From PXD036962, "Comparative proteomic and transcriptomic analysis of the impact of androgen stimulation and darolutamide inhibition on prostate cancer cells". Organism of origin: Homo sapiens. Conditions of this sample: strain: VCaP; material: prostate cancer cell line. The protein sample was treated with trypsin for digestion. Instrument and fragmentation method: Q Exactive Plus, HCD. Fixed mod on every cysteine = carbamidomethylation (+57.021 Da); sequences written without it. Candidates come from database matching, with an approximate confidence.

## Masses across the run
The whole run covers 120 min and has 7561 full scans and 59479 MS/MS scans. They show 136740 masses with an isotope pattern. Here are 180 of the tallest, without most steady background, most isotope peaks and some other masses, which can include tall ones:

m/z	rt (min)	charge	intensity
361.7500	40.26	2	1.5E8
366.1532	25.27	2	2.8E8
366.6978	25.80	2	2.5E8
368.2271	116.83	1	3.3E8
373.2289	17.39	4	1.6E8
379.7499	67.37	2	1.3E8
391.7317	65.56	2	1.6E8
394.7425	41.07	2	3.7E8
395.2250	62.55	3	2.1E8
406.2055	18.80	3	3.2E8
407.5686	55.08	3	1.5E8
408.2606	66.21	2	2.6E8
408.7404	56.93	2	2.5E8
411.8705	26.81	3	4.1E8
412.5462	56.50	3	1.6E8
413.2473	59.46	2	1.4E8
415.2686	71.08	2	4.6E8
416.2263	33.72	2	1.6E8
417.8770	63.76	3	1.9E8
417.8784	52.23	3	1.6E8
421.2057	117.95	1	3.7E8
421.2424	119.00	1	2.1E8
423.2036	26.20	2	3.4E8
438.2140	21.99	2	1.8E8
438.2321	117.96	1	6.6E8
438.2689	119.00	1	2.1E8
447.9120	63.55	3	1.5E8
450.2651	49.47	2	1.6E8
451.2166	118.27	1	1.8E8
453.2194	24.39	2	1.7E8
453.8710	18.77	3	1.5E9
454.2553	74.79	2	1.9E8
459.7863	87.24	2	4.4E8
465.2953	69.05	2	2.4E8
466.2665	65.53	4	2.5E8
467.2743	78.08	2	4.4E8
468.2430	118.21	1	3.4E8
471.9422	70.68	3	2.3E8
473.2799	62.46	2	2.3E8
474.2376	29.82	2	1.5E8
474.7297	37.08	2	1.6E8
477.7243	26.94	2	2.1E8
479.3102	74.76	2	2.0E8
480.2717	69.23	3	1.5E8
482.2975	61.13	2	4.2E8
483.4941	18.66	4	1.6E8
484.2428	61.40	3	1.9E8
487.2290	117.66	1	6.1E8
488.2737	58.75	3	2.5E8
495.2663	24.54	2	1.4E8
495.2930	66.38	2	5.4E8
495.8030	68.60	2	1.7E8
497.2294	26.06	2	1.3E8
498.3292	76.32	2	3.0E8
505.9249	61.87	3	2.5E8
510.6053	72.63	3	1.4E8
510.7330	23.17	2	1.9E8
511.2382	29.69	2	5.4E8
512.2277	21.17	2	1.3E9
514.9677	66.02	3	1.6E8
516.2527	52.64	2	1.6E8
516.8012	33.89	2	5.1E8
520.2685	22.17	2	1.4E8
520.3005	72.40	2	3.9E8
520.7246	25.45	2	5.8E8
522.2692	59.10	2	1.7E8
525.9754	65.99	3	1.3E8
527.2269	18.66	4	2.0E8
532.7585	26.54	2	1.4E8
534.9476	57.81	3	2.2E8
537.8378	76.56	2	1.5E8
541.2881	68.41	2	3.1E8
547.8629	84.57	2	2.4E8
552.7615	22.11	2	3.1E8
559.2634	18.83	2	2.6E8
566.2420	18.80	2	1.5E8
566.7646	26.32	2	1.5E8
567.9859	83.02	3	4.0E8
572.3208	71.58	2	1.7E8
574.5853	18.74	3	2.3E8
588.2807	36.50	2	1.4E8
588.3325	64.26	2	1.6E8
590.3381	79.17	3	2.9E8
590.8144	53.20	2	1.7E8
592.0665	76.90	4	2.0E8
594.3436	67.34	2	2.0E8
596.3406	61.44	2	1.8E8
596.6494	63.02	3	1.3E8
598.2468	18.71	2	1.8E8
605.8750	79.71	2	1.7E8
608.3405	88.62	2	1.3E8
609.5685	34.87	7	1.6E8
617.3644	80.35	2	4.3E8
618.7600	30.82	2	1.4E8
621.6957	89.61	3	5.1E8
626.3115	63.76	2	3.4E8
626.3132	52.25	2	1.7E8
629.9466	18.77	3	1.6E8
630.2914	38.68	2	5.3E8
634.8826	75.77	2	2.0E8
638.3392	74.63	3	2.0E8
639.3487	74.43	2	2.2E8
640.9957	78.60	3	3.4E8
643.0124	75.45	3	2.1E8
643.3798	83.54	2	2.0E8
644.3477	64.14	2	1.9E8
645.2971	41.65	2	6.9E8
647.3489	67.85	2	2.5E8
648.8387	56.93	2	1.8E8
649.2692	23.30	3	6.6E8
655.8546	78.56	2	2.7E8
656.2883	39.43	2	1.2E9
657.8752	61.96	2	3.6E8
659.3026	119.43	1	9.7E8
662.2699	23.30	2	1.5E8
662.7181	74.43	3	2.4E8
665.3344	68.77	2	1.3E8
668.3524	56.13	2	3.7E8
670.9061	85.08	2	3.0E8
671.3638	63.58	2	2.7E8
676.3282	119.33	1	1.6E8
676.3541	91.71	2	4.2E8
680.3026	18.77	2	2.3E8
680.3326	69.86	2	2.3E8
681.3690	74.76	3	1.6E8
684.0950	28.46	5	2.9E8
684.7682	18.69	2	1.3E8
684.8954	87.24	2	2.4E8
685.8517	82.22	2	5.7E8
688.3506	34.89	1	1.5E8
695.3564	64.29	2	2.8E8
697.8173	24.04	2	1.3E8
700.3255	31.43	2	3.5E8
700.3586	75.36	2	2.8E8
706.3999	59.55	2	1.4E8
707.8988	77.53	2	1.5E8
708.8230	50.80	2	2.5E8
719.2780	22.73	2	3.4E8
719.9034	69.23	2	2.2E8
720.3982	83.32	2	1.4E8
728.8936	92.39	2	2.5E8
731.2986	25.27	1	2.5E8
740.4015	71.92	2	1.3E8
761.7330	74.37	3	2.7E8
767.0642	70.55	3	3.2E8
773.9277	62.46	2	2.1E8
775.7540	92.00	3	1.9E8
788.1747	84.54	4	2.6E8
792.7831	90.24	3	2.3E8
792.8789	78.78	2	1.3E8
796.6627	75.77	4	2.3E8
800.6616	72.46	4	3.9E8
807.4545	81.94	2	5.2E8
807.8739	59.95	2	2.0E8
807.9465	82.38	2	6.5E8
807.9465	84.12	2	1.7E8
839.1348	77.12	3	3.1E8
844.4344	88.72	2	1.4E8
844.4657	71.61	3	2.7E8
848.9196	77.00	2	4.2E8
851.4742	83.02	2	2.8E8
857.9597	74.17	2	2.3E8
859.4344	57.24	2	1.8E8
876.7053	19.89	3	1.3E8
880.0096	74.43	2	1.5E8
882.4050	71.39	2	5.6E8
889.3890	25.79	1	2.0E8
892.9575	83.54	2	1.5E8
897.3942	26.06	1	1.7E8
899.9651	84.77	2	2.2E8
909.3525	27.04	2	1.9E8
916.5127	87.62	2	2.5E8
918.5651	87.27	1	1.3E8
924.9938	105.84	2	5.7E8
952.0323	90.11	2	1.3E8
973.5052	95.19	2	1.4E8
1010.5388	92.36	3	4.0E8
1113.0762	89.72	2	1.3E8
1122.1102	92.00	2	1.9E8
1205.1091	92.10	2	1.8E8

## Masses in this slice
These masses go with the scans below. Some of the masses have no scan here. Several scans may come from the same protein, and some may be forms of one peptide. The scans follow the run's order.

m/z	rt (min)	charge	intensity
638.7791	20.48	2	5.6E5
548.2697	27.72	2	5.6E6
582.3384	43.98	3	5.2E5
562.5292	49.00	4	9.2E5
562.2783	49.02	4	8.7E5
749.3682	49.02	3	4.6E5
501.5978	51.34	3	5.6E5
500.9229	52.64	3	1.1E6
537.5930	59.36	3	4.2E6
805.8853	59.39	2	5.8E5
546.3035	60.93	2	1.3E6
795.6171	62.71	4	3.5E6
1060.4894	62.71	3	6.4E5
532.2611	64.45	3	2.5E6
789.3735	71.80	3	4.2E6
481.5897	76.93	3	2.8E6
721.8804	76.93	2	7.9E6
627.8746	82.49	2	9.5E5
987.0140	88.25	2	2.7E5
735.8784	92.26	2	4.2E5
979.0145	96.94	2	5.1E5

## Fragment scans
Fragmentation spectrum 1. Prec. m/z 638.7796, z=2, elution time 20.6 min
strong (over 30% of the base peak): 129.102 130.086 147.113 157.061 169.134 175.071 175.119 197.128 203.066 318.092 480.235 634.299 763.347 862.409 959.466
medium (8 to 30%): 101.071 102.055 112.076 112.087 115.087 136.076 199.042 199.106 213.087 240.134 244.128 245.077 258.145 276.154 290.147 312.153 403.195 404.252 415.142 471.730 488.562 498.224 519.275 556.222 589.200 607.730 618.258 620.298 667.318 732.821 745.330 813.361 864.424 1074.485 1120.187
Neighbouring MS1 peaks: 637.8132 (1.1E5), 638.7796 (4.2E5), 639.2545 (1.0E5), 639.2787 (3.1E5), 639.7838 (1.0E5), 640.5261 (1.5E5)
Peaks accounted for: 147.11 -> y1, 276.15 -> y2, 404.25 -> y3, 519.28 -> y4, 634.30 -> y5, 763.35 -> y6, 862.41 -> y7, 959.47 -> y8, 480.24 -> y8^2+, 1074.49 -> y9, 203.07 -> b2, 318.09 -> b3, 415.14 -> b4, 129.10 -> y1-18, 130.09 -> y1-17, 258.15 -> y2-18, 745.33 -> y6-18, 471.73 -> y8-17^2+, 175.07 -> a2, 169.13 -> int. PV-28, 197.13 -> int. PV, 213.09 -> int. DP, 244.13 -> int. DK, 245.08 -> int. ED, 312.15 -> int. DPV, 556.22 -> int. PVEDD, 102.06 -> imm(E)
Matches:
#1 SDDPVEDDKEK: 0.99
From: RNA-binding region-containing protein 3 (RNPC3, Q96LT9)

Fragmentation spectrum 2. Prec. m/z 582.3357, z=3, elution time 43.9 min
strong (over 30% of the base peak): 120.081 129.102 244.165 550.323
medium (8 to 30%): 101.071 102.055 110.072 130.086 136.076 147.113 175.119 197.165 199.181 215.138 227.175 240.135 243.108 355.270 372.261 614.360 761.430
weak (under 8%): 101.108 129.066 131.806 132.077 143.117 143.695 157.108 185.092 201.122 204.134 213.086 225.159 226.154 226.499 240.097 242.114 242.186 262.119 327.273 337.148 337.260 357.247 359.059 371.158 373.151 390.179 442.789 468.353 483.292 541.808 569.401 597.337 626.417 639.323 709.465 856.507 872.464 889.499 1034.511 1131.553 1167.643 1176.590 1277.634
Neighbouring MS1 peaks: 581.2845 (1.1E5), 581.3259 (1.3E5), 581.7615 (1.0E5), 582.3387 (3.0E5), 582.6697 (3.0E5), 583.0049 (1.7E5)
Peaks accounted for: 147.11 -> y1, 244.17 -> y2, 372.26 -> y3, 614.36 -> y5, 761.43 -> y6, 889.50 -> y7, 1176.59 -> y10, 1277.63 -> y11, 639.32 -> y11^2+, 242.19 -> b2, 355.27 -> b3, 468.35 -> b4, 569.40 -> b5, 626.42 -> b6, 856.51 -> b8, 129.10 -> y1-18, 130.09 -> y1-17, 226.15 -> y2-18, 483.29 -> y4-17, 597.34 -> y5-17, 872.46 -> y7-17, 225.16 -> b2-17, 337.26 -> b3-18, 709.47 -> b7-18, 101.11 -> a1, 327.27 -> a3, 390.18 -> int. QFN, 101.07 -> imm(Q), 102.06 -> imm(E), 120.08 -> imm(F)
Matches:
#1 KLLITGTEQFNQKPK: 0.99
From: Golgi-specific brefeldin A-resistance guanine nucleotide exchange factor 1 (GBF1, Q92538)

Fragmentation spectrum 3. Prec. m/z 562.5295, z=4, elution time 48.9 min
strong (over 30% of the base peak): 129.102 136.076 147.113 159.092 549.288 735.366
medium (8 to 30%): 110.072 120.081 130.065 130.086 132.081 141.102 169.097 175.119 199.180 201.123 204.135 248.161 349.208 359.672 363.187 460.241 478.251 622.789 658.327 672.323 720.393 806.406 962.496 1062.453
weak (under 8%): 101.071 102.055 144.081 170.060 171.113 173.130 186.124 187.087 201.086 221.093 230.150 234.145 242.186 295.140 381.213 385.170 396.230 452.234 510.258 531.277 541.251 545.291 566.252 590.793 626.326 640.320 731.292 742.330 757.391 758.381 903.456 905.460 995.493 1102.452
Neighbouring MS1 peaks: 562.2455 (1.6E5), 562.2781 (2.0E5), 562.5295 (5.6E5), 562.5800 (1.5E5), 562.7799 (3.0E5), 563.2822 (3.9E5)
Peaks accounted for: 147.11 -> y1, 248.16 -> y2, 349.21 -> y3, 478.25 -> y4, 549.29 -> y5, 735.37 -> y6, 806.41 -> y7, 903.46 -> y8, 452.23 -> y8^2+, 242.19 -> b2, 622.79 -> b11^2+, 672.32 -> b12^2+, 129.10 -> y1-18, 130.09 -> y1-17, 230.15 -> y2-18, 460.24 -> y4-18, 531.28 -> y5-18, 359.67 -> y6-17^2+, 757.39 -> b6-18, 141.10 -> int. PA-28, 169.10 -> int. PA, 201.09 -> int. AE, 101.07 -> imm(Q), 102.06 -> imm(E), 110.07 -> imm(H), 120.08 -> imm(F), 159.09 -> imm(W)
Matches:
#1 LKEEFQHAM[Oxidation]GGVPAWAETTK with an M+1 precursor: 0.99
From: U3 small nucleolar RNA-associated protein 18 homolog (UTP18, Q9Y5J1)

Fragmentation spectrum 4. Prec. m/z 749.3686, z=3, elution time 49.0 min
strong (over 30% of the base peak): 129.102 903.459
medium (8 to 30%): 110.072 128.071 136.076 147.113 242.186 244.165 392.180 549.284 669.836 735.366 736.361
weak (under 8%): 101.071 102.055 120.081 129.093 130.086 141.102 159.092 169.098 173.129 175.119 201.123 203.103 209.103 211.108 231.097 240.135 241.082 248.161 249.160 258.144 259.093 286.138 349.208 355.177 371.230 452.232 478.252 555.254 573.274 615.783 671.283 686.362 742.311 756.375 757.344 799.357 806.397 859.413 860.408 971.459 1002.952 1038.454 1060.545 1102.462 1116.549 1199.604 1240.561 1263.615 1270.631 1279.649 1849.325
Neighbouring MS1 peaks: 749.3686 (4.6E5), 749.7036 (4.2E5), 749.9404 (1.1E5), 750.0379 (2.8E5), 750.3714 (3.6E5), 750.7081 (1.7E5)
Peaks accounted for: 147.11 -> y1, 248.16 -> y2, 349.21 -> y3, 478.25 -> y4, 549.28 -> y5, 735.37 -> y6, 806.40 -> y7, 903.46 -> y8, 452.23 -> y8^2+, 1263.62 -> y12, 736.36 -> y14^2+, 1002.95 -> y18^2+, 242.19 -> b2, 371.23 -> b3, 756.38 -> b14^2+, 129.10 -> y1-18, 130.09 -> y1-17, 1199.60 -> y12-64, 1279.65 -> b12-64, 355.18 -> int. PAW, 555.25 -> int. PAWAE, 101.07 -> imm(Q), 102.06 -> imm(E), 110.07 -> imm(H), 120.08 -> imm(F), 159.09 -> imm(W)
Matches:
#1 LKEEFQHAM[Oxidation]GGVPAWAETTK: 0.99
From: U3 small nucleolar RNA-associated protein 18 homolog (UTP18, Q9Y5J1)

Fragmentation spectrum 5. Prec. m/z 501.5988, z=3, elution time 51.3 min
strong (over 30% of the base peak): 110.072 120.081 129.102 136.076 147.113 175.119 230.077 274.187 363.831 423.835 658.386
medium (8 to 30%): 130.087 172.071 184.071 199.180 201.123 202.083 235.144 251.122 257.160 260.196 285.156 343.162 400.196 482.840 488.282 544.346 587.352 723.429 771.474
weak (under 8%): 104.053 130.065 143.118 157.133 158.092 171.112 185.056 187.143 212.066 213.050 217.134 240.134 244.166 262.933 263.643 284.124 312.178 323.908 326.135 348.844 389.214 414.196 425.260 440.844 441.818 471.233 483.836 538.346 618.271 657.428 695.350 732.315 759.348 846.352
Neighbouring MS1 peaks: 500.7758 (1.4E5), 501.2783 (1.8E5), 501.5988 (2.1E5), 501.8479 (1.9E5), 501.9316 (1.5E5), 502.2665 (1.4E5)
Peaks accounted for: 147.11 -> y1, 260.20 -> y2, 187.14 -> y3^2+, 244.17 -> y4^2+, 544.35 -> y5, 657.43 -> y6, 771.47 -> y7, 400.20 -> b3, 471.23 -> b4, 618.27 -> b5, 732.32 -> b6, 846.35 -> b7, 129.10 -> y1-18, 130.09 -> y1-17, 235.14 -> a2, 285.16 -> int. NLG, 104.05 -> imm(M), 110.07 -> imm(H), 136.08 -> imm(Y)
Matches:
#1 YVHAM[Oxidation]NNLGNILK: 0.99
From: Protein O-mannosyl-transferase TMTC4 (TMTC4, Q5T4D3)
Probably co-isolated: NDLAVVDVR/2 at m/z 500.78, with 175.12 -> y1, 230.08 -> b2, 274.19 -> y2, 343.16 -> b3, 389.21 -> y3, 414.20 -> b4, 488.28 -> y4, 587.35 -> y5, 658.39 -> y6

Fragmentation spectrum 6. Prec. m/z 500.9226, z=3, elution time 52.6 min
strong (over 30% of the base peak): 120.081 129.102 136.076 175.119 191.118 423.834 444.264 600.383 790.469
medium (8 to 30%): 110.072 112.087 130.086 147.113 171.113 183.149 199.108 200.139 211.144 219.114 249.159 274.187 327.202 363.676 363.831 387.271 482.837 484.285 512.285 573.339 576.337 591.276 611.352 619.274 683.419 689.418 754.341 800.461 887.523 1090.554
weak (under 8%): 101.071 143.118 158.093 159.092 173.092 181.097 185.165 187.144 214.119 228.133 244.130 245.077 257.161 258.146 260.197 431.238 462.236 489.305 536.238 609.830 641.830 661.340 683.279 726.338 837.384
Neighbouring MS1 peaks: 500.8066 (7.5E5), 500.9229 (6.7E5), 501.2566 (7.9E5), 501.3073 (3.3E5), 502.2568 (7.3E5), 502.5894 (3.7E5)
Peaks accounted for: 175.12 -> y1, 274.19 -> y2, 387.27 -> y3, 600.38 -> y5, 641.83 -> y10^2+, 219.11 -> b2, 462.24 -> b4, 591.28 -> b5, 754.34 -> b6, 158.09 -> y1-17, 257.16 -> y2-17, 484.29 -> y4-17, 683.42 -> y6-64, 1090.55 -> y9-64, 609.83 -> y10-64^2+, 837.38 -> b7-64, 191.12 -> a2, 327.20 -> int. VNL, 536.24 -> int. KDEY, 112.09 -> imm(R-17), 120.08 -> imm(F), 136.08 -> imm(Y)
Matches:
#1 AFKDEYM[Oxidation]VNLVR: 0.99
From: Large ribosomal subunit protein mL39 (MRPL39, Q9NYK5)
Probably co-isolated: IPTISTQLK/2 at m/z 500.81, with 147.11 -> y1, 211.14 -> b2, 260.20 -> y2, 489.31 -> y4, 576.34 -> y5, 689.42 -> y6, 790.47 -> y7, 887.52 -> y8

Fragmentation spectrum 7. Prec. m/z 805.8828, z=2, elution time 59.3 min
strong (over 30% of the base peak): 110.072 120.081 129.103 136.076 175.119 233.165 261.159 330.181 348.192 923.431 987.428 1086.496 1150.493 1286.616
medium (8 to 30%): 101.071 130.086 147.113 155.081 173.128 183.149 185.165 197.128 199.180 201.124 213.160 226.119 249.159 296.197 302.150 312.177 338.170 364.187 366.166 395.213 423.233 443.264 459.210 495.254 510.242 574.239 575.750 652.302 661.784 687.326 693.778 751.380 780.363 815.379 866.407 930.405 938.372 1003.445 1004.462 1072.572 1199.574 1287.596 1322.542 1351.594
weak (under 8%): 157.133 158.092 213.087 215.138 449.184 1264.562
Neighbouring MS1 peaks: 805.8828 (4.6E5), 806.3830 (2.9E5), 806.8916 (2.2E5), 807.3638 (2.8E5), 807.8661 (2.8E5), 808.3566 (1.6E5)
Peaks accounted for: 175.12 -> y1, 312.18 -> y2, 459.21 -> y3, 574.24 -> y4, 687.33 -> y5, 815.38 -> y6, 930.41 -> y7, 987.43 -> y8, 1150.49 -> y9, 575.75 -> y9^2+, 261.16 -> b2, 348.19 -> b3, 158.09 -> y1-17, 395.21 -> y3-64, 510.24 -> y4-64, 751.38 -> y6-64, 866.41 -> y7-64, 923.43 -> y8-64, 1086.50 -> y9-64, 1199.57 -> y10-64, 1286.62 -> y11-64, 330.18 -> b3-18, 443.26 -> b4-18, 233.17 -> a2, 173.13 -> int. LS-28, 201.12 -> int. LS, 364.19 -> int. SLY, 101.07 -> imm(Q), 110.07 -> imm(H), 120.08 -> imm(F), 136.08 -> imm(Y)
Matches:
#1 FLSLYGDQIDM[Oxidation]HR: 0.99
From: Isochorismatase domain-containing protein 1 (ISOC1, Q96CN7)

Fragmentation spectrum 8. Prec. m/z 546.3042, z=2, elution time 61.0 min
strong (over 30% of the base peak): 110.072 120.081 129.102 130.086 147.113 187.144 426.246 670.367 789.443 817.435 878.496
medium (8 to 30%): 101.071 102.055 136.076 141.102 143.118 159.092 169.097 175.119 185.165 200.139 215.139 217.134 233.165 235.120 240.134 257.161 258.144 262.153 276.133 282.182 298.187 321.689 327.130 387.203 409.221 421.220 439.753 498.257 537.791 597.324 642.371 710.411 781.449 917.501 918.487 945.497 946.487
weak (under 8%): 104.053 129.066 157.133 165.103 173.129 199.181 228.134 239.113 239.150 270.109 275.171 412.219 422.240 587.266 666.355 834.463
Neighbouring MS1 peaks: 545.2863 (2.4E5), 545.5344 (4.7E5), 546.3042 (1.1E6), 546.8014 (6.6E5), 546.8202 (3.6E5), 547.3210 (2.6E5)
Peaks accounted for: 147.11 -> y1, 275.17 -> y2, 422.24 -> y3, 666.36 -> y5, 298.19 -> b2, 426.25 -> b3, 262.15 -> b4^2+, 670.37 -> b5, 817.44 -> b6, 409.22 -> b6^2+, 945.50 -> b7, 129.10 -> y1-18, 130.09 -> y1-17, 257.16 -> y2-18, 258.14 -> y2-17, 642.37 -> a5, 789.44 -> a6, 917.50 -> a7, 537.79 -> precursor-17^2+, 101.07 -> imm(Q), 120.08 -> imm(F)
Matches:
#1 [Formyl]-LRQPFFQK: 0.75
From: Protein SET (SET, Q01105) (or a close relative), if the peptide is right

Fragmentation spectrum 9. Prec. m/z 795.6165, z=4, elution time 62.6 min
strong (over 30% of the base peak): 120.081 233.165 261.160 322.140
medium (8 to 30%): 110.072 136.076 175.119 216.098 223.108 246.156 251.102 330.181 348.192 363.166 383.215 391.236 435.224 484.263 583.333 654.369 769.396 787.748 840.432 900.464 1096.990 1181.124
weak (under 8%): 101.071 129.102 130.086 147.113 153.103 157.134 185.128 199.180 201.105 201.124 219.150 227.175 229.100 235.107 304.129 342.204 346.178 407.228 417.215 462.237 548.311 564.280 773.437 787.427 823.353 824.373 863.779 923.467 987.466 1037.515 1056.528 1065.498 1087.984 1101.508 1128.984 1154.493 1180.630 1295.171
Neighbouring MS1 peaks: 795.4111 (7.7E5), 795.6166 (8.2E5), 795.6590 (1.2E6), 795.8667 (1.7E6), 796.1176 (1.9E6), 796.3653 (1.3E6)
Peaks accounted for: 175.12 -> y1, 246.16 -> y2, 383.22 -> y3, 484.26 -> y4, 583.33 -> y5, 654.37 -> y6, 769.40 -> y7, 840.43 -> y8, 987.47 -> y9, 1101.51 -> y10, 1128.98 -> y21^2+, 261.16 -> b2, 348.19 -> b3, 1096.99 -> b20^2+, 923.47 -> y9-64, 1037.52 -> y10-64, 330.18 -> b3-18, 564.28 -> b5-18, 1087.98 -> b20-18^2+, 233.17 -> a2, 157.13 -> int. AL-28, 185.13 -> int. AL, 199.18 -> int. LI-28, 201.12 -> int. LS, 223.11 -> int. SY-28, 227.18 -> int. LI, 235.11 -> int. YA, 251.10 -> int. SY, 304.13 -> int. SYA-18, 322.14 -> int. SYA, 342.20 -> int. LID, 435.22 -> int. LSYA, 110.07 -> imm(H), 120.08 -> imm(F), 136.08 -> imm(Y)
Matches:
#1 FLSYALIDPTHEGTAEGM[Oxidation]ENM[Oxidation]ADAVTHAR: 0.90
From: Golgi-specific brefeldin A-resistance guanine nucleotide exchange factor 1 (GBF1, Q92538)

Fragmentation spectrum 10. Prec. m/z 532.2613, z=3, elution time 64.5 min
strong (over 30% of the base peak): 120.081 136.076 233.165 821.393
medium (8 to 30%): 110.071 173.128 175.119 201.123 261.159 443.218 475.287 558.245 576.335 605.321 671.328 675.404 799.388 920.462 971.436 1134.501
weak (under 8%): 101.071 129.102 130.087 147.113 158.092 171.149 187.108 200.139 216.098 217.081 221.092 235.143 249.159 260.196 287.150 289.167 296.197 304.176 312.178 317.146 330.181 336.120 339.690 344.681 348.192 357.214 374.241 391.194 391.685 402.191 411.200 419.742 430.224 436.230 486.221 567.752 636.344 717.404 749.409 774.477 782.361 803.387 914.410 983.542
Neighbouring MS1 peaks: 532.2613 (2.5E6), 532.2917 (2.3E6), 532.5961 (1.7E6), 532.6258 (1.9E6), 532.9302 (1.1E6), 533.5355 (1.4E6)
Against scan 7, this peptide measures about 15.99 Da lighter. The peaks in common include scan 7's b2, b3, y1 and y2. Moved by the same mass: scan 7's y3 to 443.22, y4 to 558.25, y5 to 671.33, y6 to 799.39, y7 to 914.41.
Peaks accounted for: 175.12 -> y1, 312.18 -> y2, 443.22 -> y3, 558.25 -> y4, 671.33 -> y5, 799.39 -> y6, 914.41 -> y7, 971.44 -> y8, 486.22 -> y8^2+, 1134.50 -> y9, 567.75 -> y9^2+, 261.16 -> b2, 348.19 -> b3, 158.09 -> y1-17, 782.36 -> y6-17, 391.19 -> y6-18^2+, 391.69 -> y6-17^2+, 330.18 -> b3-18, 233.17 -> a2, 173.13 -> int. LS-28, 201.12 -> int. LS, 221.09 -> int. YG, 336.12 -> int. YGD, 101.07 -> imm(Q), 110.07 -> imm(H), 120.08 -> imm(F), 136.08 -> imm(Y)
Matches:
#1 FLSLYGDQIDMHR: 0.99
From: Isochorismatase domain-containing protein 1 (ISOC1, Q96CN7)
Probably co-isolated: FRGPFTDVVTTNLK/3 at m/z 532.29, with 147.11 -> y1, 260.20 -> y2, 304.18 -> b2, 374.24 -> y3, 475.29 -> y4, 576.34 -> y5, 605.32 -> b5, 675.40 -> y6, 774.48 -> y7, 821.39 -> b7, 920.46 -> b8

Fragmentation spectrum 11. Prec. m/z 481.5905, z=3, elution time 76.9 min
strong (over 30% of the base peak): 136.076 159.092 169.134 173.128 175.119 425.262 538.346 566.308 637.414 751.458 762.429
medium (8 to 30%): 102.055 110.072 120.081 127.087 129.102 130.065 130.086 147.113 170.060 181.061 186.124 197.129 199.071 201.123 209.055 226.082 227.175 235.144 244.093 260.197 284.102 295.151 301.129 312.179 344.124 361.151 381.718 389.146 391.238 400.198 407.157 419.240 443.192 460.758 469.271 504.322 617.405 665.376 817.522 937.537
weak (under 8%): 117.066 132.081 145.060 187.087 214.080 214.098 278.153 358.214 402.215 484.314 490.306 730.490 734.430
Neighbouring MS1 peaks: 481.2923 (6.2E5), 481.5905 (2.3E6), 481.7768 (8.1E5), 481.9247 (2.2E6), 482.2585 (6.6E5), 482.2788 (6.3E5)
Peaks accounted for: 175.12 -> y1, 312.18 -> y2, 425.26 -> y3, 538.35 -> y4, 637.41 -> y5, 751.46 -> y6, 937.54 -> y7, 469.27 -> y7^2+, 244.09 -> b2, 407.16 -> b3, 295.15 -> y2-17, 734.43 -> y6-17, 460.76 -> y7-17^2+, 226.08 -> b2-18, 389.15 -> b3-18, 102.06 -> a1, 227.18 -> int. LL, 301.13 -> int. WN, 400.20 -> int. VWN, 110.07 -> imm(H), 136.08 -> imm(Y), 159.09 -> imm(W)
Matches:
#1 ENYVWNVLLHR: 0.99
From: Golgi-specific brefeldin A-resistance guanine nucleotide exchange factor 1 (GBF1, Q92538)

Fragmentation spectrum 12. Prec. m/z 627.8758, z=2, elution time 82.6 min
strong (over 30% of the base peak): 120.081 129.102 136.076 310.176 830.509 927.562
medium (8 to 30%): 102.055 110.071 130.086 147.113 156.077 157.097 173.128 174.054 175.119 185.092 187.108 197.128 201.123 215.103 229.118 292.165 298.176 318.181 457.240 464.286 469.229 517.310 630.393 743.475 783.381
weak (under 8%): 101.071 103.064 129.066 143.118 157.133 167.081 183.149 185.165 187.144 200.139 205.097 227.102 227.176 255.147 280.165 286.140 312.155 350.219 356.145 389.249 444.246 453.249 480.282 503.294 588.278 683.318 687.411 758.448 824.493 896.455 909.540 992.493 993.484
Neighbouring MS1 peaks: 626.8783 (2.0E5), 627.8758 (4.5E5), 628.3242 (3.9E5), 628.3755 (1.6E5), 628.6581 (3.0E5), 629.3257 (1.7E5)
Peaks accounted for: 175.12 -> y1, 389.25 -> y3, 517.31 -> y4, 630.39 -> y5, 743.48 -> y6, 830.51 -> y7, 927.56 -> y8, 464.29 -> y8^2+, 215.10 -> b2, 310.18 -> b3-18, 187.11 -> a2, 280.17 -> int. IPS-18, 298.18 -> int. IPS, 101.07 -> imm(Q)
Matches:
#1 VDIPSLIQTIR: 0.99
From: Protein O-linked-mannose beta-1,4-N-acetylglucosaminyltransferase 2 (POMGNT2, Q8NAT1)

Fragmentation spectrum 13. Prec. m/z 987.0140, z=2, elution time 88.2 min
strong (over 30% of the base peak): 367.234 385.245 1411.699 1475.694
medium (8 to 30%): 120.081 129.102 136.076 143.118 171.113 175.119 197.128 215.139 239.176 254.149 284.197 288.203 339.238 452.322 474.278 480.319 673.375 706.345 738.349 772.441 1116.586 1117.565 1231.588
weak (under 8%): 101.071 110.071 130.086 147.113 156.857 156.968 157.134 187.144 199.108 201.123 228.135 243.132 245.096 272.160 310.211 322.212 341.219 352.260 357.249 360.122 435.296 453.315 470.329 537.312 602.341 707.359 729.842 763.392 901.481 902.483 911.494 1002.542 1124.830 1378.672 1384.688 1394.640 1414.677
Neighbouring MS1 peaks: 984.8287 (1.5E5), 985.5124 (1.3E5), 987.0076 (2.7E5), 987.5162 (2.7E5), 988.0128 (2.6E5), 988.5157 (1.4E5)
Peaks accounted for: 175.12 -> y1, 288.20 -> y2, 474.28 -> y3, 602.34 -> y4, 673.38 -> y5, 772.44 -> y6, 901.48 -> y7, 1002.54 -> y8, 1116.59 -> y9, 1475.69 -> y12, 738.35 -> y12^2+, 171.11 -> b2, 284.20 -> b3, 385.25 -> b4, 1411.70 -> y12-64, 729.84 -> y12-17^2+, 367.23 -> b4-18, 480.32 -> b5-18, 143.12 -> a2, 357.25 -> a4, 187.14 -> int. LT-28, 197.13 -> int. LT-18, 215.14 -> int. LT, 245.10 -> int. PM[Oxidation], 360.12 -> int. PM[Oxidation]D, 101.07 -> imm(Q), 902.48 -> y7 M+1
Matches:
#1 GLLTIPM[Oxidation]DNTEVAQWLR: 0.99
From: Golgi-specific brefeldin A-resistance guanine nucleotide exchange factor 1 (GBF1, Q92538)

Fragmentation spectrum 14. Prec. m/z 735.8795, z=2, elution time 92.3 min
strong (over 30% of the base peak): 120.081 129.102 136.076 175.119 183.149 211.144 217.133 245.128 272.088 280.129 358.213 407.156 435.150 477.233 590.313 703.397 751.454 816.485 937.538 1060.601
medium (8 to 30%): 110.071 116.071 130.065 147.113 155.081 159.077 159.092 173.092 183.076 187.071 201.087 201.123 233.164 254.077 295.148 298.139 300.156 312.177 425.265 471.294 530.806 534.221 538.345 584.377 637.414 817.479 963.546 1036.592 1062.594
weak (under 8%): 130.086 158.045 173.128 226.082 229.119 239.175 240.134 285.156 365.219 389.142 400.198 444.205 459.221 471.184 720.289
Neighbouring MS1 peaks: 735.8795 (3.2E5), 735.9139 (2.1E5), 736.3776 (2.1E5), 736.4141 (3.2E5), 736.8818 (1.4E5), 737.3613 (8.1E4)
Relative to scan 11, this peptide measures about 27.99 Da heavier. Recurring here: scan 11's y1, y2, y3, y4, y5, y6 and y7. Shifted by that mass: scan 11's b2 to 272.09, b3 to 435.15.
Peaks accounted for: 175.12 -> y1, 312.18 -> y2, 425.27 -> y3, 538.35 -> y4, 637.41 -> y5, 751.45 -> y6, 937.54 -> y7, 1036.59 -> y8, 158.05 -> b1, 272.09 -> b2, 435.15 -> b3, 534.22 -> b4, 720.29 -> b5, 295.15 -> y2-17, 254.08 -> b2-18, 407.16 -> a3, 400.20 -> int. VWN, 110.07 -> imm(H), 136.08 -> imm(Y), 159.09 -> imm(W)
Matches:
#1 [Formyl]-ENYVWNVLLHR: 0.90
From: Golgi-specific brefeldin A-resistance guanine nucleotide exchange factor 1 (GBF1, Q92538)

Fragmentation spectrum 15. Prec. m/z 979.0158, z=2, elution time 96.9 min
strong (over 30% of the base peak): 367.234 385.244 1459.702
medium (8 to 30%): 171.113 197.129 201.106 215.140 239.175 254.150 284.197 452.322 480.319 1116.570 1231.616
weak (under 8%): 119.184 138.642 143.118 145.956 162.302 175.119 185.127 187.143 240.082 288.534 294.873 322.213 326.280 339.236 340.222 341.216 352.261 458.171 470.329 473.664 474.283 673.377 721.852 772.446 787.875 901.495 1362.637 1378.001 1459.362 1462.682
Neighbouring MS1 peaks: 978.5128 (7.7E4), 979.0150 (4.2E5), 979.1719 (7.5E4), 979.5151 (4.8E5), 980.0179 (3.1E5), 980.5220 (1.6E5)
Relative to scan 13, this peptide measures about 16.00 Da lighter. The peaks in common include scan 13's b3, b4, y1, y3, y5, y6, y7 and y9. Moved by the same mass: scan 13's y12 to 1459.70.
Peaks accounted for: 175.12 -> y1, 474.28 -> y3, 673.38 -> y5, 772.45 -> y6, 901.50 -> y7, 1116.57 -> y9, 1231.62 -> y10, 1362.64 -> y11, 1459.70 -> y12, 171.11 -> b2, 284.20 -> b3, 385.24 -> b4, 367.23 -> b4-18, 480.32 -> b5-18, 143.12 -> a2, 187.14 -> int. LT-28, 197.13 -> int. LT-18, 215.14 -> int. LT, 458.17 -> int. PMDN
Matches:
#1 GLLTIPMDNTEVAQWLR: 0.99
From: Golgi-specific brefeldin A-resistance guanine nucleotide exchange factor 1 (GBF1, Q92538)

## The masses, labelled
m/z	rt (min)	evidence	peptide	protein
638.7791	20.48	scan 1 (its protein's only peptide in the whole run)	SDDPVEDDKEK	RNPC3 (rests on one peptide)
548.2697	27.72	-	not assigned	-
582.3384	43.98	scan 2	KLLITGTEQFNQKPK	GBF1
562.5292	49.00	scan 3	LKEEFQHAM[Oxidation]GGVPAWAETTK with an M+1 precursor	UTP18
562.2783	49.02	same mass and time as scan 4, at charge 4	LKEEFQHAM[Oxidation]GGVPAWAETTK	UTP18
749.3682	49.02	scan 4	LKEEFQHAM[Oxidation]GGVPAWAETTK	UTP18
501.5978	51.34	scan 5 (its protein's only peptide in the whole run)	YVHAM[Oxidation]NNLGNILK	TMTC4 (rests on one peptide)
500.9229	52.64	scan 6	AFKDEYM[Oxidation]VNLVR	MRPL39
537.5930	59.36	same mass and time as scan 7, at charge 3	FLSLYGDQIDM[Oxidation]HR	ISOC1
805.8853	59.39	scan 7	FLSLYGDQIDM[Oxidation]HR	ISOC1
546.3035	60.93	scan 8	[Formyl]-LRQPFFQK (uncertain)	SET (or a close relative), if the peptide is right
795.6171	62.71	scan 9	FLSYALIDPTHEGTAEGM[Oxidation]ENM[Oxidation]ADAVTHAR	GBF1
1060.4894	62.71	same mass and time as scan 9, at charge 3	FLSYALIDPTHEGTAEGM[Oxidation]ENM[Oxidation]ADAVTHAR	GBF1
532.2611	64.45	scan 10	FLSLYGDQIDMHR	ISOC1
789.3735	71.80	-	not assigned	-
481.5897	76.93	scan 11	ENYVWNVLLHR	GBF1
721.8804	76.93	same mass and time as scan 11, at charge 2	ENYVWNVLLHR	GBF1
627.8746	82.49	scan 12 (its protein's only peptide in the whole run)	VDIPSLIQTIR	POMGNT2 (rests on one peptide)
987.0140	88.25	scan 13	GLLTIPM[Oxidation]DNTEVAQWLR	GBF1
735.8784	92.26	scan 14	[Formyl]-ENYVWNVLLHR	GBF1
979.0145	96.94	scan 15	GLLTIPMDNTEVAQWLR	GBF1

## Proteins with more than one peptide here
- Scans 2, 9, 11, 13, 14 and 15: 4 peptides of Golgi-specific brefeldin A-resistance guanine nucleotide exchange factor 1 (GBF1, Q92538). These scans cover residues 92-120, 702-716, 726-742 and 897-907 of its 1860 residues.